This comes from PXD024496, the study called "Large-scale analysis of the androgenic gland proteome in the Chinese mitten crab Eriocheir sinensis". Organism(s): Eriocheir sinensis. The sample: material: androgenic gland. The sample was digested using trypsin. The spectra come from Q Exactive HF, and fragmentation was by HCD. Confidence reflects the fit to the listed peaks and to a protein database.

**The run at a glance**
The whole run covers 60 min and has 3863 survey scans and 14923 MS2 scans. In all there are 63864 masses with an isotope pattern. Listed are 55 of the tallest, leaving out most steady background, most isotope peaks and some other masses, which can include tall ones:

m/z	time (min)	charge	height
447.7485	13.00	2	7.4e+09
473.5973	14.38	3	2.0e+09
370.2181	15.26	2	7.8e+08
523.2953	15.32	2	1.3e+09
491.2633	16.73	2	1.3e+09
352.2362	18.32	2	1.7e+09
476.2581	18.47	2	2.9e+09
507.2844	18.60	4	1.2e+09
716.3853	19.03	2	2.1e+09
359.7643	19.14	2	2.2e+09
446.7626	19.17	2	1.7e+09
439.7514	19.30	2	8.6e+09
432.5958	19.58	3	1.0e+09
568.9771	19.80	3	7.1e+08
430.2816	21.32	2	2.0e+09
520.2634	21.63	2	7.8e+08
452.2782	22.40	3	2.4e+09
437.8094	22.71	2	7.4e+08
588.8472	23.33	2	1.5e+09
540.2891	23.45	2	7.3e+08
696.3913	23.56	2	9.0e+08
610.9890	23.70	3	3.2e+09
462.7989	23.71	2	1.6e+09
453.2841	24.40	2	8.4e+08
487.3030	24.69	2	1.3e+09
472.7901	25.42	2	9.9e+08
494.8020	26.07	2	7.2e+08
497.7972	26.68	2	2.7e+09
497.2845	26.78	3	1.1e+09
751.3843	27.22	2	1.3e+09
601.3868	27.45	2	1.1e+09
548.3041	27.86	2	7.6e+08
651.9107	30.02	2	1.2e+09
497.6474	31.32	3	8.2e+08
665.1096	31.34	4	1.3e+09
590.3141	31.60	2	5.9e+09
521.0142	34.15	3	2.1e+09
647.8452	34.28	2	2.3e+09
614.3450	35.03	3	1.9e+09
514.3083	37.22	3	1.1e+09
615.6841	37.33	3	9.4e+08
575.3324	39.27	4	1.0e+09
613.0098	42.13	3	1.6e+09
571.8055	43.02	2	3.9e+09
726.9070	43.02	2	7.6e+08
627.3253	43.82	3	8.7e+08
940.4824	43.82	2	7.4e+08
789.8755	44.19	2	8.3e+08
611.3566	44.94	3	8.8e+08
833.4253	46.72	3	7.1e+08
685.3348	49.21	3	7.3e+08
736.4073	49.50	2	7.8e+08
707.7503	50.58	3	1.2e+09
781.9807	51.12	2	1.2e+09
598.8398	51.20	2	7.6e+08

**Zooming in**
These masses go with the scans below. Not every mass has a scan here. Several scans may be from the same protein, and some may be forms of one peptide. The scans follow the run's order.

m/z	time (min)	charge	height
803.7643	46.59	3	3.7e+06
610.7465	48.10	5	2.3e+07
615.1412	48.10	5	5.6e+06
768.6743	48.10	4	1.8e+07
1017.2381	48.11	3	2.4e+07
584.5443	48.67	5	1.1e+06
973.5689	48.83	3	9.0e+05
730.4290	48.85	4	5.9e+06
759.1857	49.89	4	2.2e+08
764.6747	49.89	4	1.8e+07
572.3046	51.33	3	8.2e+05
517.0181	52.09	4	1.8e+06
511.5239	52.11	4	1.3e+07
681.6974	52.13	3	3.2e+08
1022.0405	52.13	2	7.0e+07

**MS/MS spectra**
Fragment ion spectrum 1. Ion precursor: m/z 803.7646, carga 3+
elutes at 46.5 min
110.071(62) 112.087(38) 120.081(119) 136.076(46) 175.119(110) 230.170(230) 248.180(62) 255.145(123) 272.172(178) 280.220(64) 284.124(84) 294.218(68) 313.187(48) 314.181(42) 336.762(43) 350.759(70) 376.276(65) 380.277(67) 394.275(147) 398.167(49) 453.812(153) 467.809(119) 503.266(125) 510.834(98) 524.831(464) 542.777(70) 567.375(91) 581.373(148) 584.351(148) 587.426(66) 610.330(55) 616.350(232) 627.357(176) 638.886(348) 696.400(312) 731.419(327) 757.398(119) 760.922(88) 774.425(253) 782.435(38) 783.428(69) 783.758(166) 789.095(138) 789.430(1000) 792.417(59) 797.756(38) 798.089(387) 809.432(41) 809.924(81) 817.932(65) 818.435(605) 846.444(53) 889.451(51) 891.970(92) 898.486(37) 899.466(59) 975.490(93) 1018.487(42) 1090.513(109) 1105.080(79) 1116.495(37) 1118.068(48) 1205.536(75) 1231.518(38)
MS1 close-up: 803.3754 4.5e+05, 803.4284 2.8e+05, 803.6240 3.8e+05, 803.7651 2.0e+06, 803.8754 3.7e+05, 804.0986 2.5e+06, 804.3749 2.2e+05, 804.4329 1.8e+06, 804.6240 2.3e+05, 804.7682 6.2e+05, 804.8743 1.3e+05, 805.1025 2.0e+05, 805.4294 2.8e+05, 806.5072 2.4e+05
ID: unidentified

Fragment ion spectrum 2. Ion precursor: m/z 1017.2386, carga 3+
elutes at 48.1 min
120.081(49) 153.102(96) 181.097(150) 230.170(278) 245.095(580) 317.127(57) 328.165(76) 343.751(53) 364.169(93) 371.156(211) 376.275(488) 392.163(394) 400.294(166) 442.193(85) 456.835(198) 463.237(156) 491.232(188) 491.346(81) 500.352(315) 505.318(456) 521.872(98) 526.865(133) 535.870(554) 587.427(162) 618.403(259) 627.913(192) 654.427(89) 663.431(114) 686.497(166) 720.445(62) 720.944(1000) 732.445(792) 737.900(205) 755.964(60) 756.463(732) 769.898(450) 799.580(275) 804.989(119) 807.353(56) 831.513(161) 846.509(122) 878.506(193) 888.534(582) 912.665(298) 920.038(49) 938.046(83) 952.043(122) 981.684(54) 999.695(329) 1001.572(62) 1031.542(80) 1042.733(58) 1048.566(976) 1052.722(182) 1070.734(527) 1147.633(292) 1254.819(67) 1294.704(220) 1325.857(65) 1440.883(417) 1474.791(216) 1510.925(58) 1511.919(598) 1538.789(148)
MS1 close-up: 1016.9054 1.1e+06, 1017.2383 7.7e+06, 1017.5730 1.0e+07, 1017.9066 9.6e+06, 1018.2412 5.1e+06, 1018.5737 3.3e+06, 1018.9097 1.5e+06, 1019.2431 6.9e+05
ID: (+229.16)-K(+229.16)VIISAPSADAPM(+15.99)FVC(+57.02)GVNLEK(+229.16)
How sure: very high
Assigned peaks:
y_1: 376.28
y_2: 505.32
y_3: 618.40
y_4: 732.45
y_5: 831.51
y_6: 888.53
y_7: 1048.57
y_8: 1147.63
y_9: 1294.70
y_11: 1538.79
y_11++: 769.90
b_1: 587.43
b_2: 686.50
b_2++: 343.75
b_3: 799.58
b_3++: 400.29
b_4: 912.67
b_4++: 456.84
b_5: 999.70
b_5++: 500.35
b_6: 1070.73
b_6++: 535.87
b_8: 1254.82
b_8++: 627.91
b_9: 1325.86
b_9++: 663.43
b_10: 1440.88
b_10++: 720.94
b_11: 1511.92
b_11++: 756.46
b_12++: 804.99
b_13++: 878.51
b_14++: 952.04
b_15++: 1001.57
y_7-NH3: 1031.54
y_11-CH4SO: 1474.79
y_11-CH4SO++: 737.90
b_5-H2O: 981.68
b_5-H2O++: 491.35
b_6-H2O: 1052.72
b_6-H2O++: 526.87
b_9-H2O++: 654.43
a_6: 1042.73
int. PM(+15.99): 245.10
int. VC(+57.02)G: 317.13
int. PSAD: 371.16
int. PM(+15.99)F: 392.16
int. PSADA: 442.19
int. PM(+15.99)FV: 491.23
imm F: 120.08
cleaved tag: 230.17

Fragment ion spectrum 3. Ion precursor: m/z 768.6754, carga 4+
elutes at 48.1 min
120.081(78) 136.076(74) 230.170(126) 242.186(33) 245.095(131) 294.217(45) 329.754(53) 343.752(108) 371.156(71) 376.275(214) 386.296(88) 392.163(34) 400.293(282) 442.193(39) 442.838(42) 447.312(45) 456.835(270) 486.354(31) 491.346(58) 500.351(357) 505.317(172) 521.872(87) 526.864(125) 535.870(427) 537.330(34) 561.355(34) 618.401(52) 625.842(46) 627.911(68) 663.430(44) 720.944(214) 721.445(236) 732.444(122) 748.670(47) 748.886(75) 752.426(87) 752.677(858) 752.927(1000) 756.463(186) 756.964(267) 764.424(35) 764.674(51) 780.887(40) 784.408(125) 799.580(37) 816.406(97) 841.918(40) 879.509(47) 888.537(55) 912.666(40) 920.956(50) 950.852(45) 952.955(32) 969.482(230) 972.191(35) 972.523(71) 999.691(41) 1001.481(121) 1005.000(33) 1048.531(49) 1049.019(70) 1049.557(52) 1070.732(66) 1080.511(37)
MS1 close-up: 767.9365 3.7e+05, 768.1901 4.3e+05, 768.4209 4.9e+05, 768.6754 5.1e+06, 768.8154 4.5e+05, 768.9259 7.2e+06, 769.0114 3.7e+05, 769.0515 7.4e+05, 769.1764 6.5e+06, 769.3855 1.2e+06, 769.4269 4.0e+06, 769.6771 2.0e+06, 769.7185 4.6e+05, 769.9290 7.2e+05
ID: no reliable match

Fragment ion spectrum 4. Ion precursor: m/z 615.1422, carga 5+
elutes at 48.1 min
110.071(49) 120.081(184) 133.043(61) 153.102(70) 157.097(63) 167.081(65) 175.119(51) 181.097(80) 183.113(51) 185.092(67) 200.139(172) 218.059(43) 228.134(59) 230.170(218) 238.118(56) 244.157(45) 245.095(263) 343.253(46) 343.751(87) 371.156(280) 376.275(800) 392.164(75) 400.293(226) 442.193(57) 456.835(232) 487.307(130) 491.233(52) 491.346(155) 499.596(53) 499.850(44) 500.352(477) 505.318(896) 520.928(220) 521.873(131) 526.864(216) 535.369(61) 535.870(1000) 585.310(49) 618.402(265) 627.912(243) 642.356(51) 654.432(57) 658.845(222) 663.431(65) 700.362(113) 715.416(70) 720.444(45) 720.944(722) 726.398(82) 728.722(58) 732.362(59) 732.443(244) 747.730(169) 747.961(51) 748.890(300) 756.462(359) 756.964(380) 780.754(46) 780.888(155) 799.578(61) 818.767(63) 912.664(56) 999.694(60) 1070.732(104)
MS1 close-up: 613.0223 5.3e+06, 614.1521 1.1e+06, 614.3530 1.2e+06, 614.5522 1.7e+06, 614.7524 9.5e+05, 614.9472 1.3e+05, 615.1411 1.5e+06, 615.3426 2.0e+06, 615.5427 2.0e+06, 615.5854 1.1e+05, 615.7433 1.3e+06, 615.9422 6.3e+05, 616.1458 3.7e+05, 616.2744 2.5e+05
ID: unknown

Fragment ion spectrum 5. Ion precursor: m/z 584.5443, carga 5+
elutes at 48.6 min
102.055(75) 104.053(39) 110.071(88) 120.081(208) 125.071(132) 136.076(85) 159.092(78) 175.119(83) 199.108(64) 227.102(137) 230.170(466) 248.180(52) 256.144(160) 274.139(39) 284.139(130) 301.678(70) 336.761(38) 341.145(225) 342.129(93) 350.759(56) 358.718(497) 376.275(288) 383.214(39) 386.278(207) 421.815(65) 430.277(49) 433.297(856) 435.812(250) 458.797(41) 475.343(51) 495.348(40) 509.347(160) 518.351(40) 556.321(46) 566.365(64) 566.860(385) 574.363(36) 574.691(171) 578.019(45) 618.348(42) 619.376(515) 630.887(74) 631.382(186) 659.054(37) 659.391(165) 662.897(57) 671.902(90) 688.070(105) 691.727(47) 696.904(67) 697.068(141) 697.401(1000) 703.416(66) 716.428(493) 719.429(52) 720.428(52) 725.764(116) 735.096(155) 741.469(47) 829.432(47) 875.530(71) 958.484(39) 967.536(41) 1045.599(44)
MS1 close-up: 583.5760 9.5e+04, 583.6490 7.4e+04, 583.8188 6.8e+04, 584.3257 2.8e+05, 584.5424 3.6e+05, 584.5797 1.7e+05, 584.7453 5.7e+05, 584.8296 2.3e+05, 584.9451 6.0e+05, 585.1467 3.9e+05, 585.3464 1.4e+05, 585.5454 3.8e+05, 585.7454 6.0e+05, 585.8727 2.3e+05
ID: (+229.16)-K(+229.16)IAVFN(+0.98)EMK(+229.16)PENIPWGK(+229.16)
How sure: very high
Assigned peaks:
y_1: 376.28
y_2: 433.30
y_3: 619.38
y_4: 716.43
y_4++: 358.72
b_2++: 350.76
b_3++: 386.28
b_4++: 435.81
b_5++: 509.35
b_6++: 566.86
b_7++: 631.38
b_8++: 696.90
b_9++: 875.53
b_11+++: 659.39
b_12++: 1045.60
b_12+++: 697.40
b_13+++: 735.10
y_3-NH3++: 301.68
int. PE-CO: 199.11
int. PE: 227.10
int. PW-CO: 256.14
int. PW: 284.14
int. PEN: 341.15
int. EMK(+229.16): 618.35
imm E: 102.06
imm M: 104.05
imm F: 120.08
imm W: 159.09
cleaved tag: 230.17

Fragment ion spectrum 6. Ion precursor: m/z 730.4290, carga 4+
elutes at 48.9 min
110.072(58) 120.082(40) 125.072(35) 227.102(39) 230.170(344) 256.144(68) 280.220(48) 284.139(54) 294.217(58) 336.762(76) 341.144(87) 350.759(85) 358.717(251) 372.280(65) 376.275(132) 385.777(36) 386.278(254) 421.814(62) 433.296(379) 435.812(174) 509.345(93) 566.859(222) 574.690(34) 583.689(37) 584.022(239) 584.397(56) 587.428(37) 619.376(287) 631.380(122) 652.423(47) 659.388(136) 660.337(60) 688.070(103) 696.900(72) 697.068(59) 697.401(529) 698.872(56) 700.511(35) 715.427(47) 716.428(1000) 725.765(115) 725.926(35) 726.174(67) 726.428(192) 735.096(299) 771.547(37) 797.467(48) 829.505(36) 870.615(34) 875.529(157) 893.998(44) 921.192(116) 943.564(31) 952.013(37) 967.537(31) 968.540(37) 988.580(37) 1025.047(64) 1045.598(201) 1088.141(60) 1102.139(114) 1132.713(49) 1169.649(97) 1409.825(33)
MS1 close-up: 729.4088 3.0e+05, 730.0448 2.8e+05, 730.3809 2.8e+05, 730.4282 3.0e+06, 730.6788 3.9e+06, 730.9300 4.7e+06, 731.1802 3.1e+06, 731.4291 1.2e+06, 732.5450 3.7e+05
The same neutral mass as scan 5, at another charge and at about the same time. Recurring here: scan 5's b_12++, b_12+++, b_13+++, y_1, y_2, y_3, y_4 and y_4++.
ID: (+229.16)-K(+229.16)IAVFN(+0.98)EMK(+229.16)PENIPWGK(+229.16)
How sure: very high
Assigned peaks:
y_1: 376.28
y_2: 433.30
y_3: 619.38
y_4: 716.43
y_4++: 358.72
y_5: 829.51
y_8: 1169.65
y_11++: 894.00
y_13++: 1025.05
b_1: 587.43
b_1++: 294.22
b_2: 700.51
b_2++: 350.76
b_3: 771.55
b_3++: 386.28
b_4: 870.62
b_4++: 435.81
b_5++: 509.35
b_6: 1132.71
b_6++: 566.86
b_7++: 631.38
b_8++: 696.90
b_9++: 875.53
b_9+++: 584.02
b_11++: 988.58
b_11+++: 659.39
b_12++: 1045.60
b_12+++: 697.40
b_13++: 1102.14
b_13+++: 735.10
precursor-H2O++++: 725.93
precursor-NH3++++: 726.17
int. PE: 227.10
int. PW-CO: 256.14
int. PW: 284.14
int. PEN: 341.14
imm F: 120.08
cleaved tag: 230.17
precursor-NH3++++ iso1: 726.43

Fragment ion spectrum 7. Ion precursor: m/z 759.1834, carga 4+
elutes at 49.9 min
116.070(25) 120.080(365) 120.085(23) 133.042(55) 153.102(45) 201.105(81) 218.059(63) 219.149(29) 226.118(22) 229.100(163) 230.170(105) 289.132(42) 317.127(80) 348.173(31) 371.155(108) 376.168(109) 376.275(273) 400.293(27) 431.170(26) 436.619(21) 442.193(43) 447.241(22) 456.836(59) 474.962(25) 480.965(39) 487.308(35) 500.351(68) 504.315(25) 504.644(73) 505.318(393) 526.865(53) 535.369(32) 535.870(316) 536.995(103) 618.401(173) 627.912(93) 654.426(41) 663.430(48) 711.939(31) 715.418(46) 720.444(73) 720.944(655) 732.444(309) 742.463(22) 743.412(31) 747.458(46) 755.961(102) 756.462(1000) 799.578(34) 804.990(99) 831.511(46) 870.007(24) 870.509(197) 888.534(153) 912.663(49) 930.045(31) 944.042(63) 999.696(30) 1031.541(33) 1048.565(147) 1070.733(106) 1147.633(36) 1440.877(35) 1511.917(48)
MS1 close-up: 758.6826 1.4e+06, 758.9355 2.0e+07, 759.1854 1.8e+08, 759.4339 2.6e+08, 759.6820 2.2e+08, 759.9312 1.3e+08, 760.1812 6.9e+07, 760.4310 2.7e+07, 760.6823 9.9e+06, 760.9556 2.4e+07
Compared with scan 2, this peptide measures about 15.99 Da lighter. Recurring here: that scan's y_1, y_2, y_3, y_4, y_5, y_6, y_7 and y_8. Shifted by that mass, divided by the ion's charge: scan 2's b_13++ to 870.51, b_14++ to 944.04.
ID: (+229.16)-K(+229.16)VIISAPSADAPMFVC(+57.02)GVNLEK(+229.16)
How sure: very high
Assigned peaks:
y_1: 376.28
y_2: 505.32
y_3: 618.40
y_4: 732.44
y_5: 831.51
y_6: 888.53
y_7: 1048.57
y_8: 1147.63
b_3: 799.58
b_3++: 400.29
b_4: 912.66
b_4++: 456.84
b_5: 999.70
b_5++: 500.35
b_6: 1070.73
b_6++: 535.87
b_8++: 627.91
b_9++: 663.43
b_10: 1440.88
b_10++: 720.94
b_11: 1511.92
b_11++: 756.46
b_12++: 804.99
b_13++: 870.51
b_14++: 944.04
y_2-H2O: 487.31
y_4-NH3: 715.42
y_7-NH3: 1031.54
b_6-H2O++: 526.87
b_9-H2O++: 654.43
b_10-H2O++: 711.94
b_11-H2O++: 747.46
int. PM-CO: 201.11
int. C(+57.02)G: 218.06
int. PM: 229.10
int. VC(+57.02)G: 317.13
int. PSAD: 371.16
int. PMF: 376.17
int. C(+57.02)GVN: 431.17
int. PSADA: 442.19
imm F: 120.08
imm C(cam): 133.04
cleaved tag: 230.17

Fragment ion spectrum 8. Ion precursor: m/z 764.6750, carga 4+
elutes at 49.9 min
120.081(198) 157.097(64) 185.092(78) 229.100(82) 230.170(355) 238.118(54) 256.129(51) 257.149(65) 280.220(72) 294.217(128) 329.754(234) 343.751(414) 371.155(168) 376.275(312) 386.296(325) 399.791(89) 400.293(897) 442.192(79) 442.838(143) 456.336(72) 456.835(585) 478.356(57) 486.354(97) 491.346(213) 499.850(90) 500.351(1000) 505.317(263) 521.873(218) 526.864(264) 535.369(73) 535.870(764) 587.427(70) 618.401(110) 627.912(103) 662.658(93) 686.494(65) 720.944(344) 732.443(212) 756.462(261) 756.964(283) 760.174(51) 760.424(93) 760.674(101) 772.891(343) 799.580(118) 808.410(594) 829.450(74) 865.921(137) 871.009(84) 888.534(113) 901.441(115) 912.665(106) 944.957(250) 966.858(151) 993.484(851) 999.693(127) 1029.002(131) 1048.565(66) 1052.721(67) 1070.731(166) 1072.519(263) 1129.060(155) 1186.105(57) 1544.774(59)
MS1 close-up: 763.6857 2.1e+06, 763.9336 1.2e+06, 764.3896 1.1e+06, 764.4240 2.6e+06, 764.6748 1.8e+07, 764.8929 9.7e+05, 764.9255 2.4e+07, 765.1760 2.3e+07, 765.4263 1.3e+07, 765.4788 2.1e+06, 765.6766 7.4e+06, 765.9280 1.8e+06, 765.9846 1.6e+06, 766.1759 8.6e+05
ID: no peptide assigned

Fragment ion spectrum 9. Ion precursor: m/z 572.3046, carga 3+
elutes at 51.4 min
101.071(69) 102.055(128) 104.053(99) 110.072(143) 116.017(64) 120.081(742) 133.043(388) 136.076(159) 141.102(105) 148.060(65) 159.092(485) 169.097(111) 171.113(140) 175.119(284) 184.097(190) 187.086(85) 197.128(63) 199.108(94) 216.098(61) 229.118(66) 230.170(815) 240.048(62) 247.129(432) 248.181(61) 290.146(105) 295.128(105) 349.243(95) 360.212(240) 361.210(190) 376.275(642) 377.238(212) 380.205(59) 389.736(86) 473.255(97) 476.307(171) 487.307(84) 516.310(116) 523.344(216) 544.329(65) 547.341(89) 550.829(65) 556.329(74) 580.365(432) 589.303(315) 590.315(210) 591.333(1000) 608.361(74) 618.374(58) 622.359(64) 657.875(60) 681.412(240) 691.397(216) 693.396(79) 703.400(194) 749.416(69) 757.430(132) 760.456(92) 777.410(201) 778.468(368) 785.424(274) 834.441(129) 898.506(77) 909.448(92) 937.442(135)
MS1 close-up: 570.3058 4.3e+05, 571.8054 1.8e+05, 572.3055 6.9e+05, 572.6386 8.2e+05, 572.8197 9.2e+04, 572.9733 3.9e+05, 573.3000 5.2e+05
ID: (+229.16)-FVDWC(+57.02)PTGFK(+229.16)
How sure: very high
Assigned peaks:
y_1: 376.28
y_2: 523.34
y_3: 580.37
y_4: 681.41
y_5: 778.47
y_5++: 389.74
b_1: 377.24
b_2: 476.31
b_3: 591.33
b_4: 777.41
b_5: 937.44
y_5-H2O: 760.46
a_1: 349.24
a_4: 749.42
a_5: 909.45
int. PT-CO: 171.11
int. PT: 199.11
imm F: 120.08
imm C(cam): 133.04
imm W: 159.09
cleaved tag: 230.17

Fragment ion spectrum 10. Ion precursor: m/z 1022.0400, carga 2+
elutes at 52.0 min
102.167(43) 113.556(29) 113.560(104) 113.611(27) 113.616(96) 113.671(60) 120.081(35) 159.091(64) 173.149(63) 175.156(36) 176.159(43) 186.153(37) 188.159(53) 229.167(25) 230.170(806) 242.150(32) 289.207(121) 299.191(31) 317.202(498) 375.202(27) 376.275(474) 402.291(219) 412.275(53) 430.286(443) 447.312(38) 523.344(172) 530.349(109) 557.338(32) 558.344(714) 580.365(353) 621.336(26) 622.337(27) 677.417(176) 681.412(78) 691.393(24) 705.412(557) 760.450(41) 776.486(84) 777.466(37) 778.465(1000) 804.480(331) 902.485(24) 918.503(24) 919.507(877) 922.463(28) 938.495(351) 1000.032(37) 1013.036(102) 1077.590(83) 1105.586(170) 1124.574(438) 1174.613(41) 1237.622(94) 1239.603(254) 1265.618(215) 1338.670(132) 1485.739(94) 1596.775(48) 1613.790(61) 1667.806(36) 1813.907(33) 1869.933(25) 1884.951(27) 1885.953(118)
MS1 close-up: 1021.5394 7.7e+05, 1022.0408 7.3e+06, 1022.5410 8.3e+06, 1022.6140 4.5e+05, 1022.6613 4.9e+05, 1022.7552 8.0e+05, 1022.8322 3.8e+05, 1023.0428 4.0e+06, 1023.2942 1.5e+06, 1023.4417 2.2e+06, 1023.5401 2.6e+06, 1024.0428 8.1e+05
Compared with scan 9, this peptide measures about 328.17 Da heavier. Shared peaks include that scan's y_1, y_2, y_3, y_4 and y_5. Shifted by that mass: scan 9's b_1 to 705.41 (b_4 here), b_2 to 804.48 (b_5 here), b_3 to 919.51 (b_6 here), b_4 to 1105.59 (b_7 here), b_5 to 1265.62 (b_8 here).
ID: (+229.16)-SIQFVDWC(+57.02)PTGFK(+229.16)
How sure: very high
Assigned peaks:
y_1: 376.28
y_2: 523.34
y_3: 580.37
y_4: 681.41
y_5: 778.47
y_6: 938.50
y_7: 1124.57
y_8: 1239.60
y_9: 1338.67
y_10: 1485.74
y_11: 1613.79
b_1: 317.20
b_2: 430.29
b_3: 558.34
b_4: 705.41
b_5: 804.48
b_6: 919.51
b_7: 1105.59
b_8: 1265.62
b_12: 1667.81
y_5-H2O: 760.45
y_11-NH3: 1596.78
b_2-H2O: 412.28
b_6-NH3: 902.49
a_1: 289.21
a_2: 402.29
a_3: 530.35
a_4: 677.42
a_5: 776.49
a_7: 1077.59
a_8: 1237.62
precursor-H2O++: 1013.04
int. IQ: 242.15
int. QFV: 375.20
imm F: 120.08
imm W: 159.09
cleaved tag: 230.17

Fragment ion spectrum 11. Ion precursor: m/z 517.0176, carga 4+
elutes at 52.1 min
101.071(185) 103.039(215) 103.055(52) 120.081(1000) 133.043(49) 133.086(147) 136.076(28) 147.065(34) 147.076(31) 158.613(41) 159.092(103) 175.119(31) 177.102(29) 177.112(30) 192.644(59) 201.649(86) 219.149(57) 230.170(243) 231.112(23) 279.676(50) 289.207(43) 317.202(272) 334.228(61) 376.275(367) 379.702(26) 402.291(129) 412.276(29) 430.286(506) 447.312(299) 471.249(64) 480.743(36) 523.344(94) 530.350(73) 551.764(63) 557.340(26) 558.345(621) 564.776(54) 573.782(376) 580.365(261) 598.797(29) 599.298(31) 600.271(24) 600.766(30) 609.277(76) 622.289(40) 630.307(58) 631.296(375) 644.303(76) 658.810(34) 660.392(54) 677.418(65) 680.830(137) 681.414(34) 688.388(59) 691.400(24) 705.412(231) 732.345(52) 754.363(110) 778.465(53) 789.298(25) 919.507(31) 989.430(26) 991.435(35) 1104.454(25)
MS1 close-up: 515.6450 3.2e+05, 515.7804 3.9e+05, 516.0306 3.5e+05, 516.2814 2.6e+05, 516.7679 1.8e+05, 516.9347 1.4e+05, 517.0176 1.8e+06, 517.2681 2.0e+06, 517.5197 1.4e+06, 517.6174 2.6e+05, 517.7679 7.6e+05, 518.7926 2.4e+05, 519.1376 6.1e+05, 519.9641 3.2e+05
ID: none found

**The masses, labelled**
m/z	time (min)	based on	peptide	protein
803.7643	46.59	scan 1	unlabelled	-
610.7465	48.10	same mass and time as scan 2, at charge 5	(+229.16)-K(+229.16)VIISAPSADAPM(+15.99)FVC(+57.02)GVNLEK(+229.16)	Glyceraldehyde-3-phosphate dehydrogenase (D7RF64)
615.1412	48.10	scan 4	unlabelled	-
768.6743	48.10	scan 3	unlabelled	-
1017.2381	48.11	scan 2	(+229.16)-K(+229.16)VIISAPSADAPM(+15.99)FVC(+57.02)GVNLEK(+229.16)	Glyceraldehyde-3-phosphate dehydrogenase (D7RF64)
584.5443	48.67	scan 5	(+229.16)-K(+229.16)IAVFN(+0.98)EMK(+229.16)PENIPWGK(+229.16)	Glyceraldehyde-3-phosphate dehydrogenase (D7RF64)
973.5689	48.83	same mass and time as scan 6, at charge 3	(+229.16)-K(+229.16)IAVFN(+0.98)EMK(+229.16)PENIPWGK(+229.16)	Glyceraldehyde-3-phosphate dehydrogenase (D7RF64)
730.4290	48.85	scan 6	(+229.16)-K(+229.16)IAVFN(+0.98)EMK(+229.16)PENIPWGK(+229.16)	Glyceraldehyde-3-phosphate dehydrogenase (D7RF64)
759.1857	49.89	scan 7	(+229.16)-K(+229.16)VIISAPSADAPMFVC(+57.02)GVNLEK(+229.16)	Glyceraldehyde-3-phosphate dehydrogenase (D7RF64)
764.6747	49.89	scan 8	unlabelled	-
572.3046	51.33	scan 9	(+229.16)-FVDWC(+57.02)PTGFK(+229.16)	Tubulin alpha chain (F5ANI9)
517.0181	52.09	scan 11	unlabelled	-
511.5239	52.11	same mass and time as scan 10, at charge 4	(+229.16)-SIQFVDWC(+57.02)PTGFK(+229.16)	Tubulin alpha chain (F5ANI9)
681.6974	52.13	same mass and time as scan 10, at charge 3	(+229.16)-SIQFVDWC(+57.02)PTGFK(+229.16)	Tubulin alpha chain (F5ANI9)
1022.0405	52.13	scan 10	(+229.16)-SIQFVDWC(+57.02)PTGFK(+229.16)	Tubulin alpha chain (F5ANI9)

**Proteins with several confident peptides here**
- Scans 2, 5, 6 and 7: 2 peptides of Glyceraldehyde-3-phosphate dehydrogenase (D7RF64, Eriocheir sinensis). These scans cover residues 70-86 and 115-136 of its 333 residues.
- Scans 9 and 10: 2 peptides of Tubulin alpha chain (F5ANI9, Eriocheir sinensis). These scans cover residues 340-352 of its 450 residues.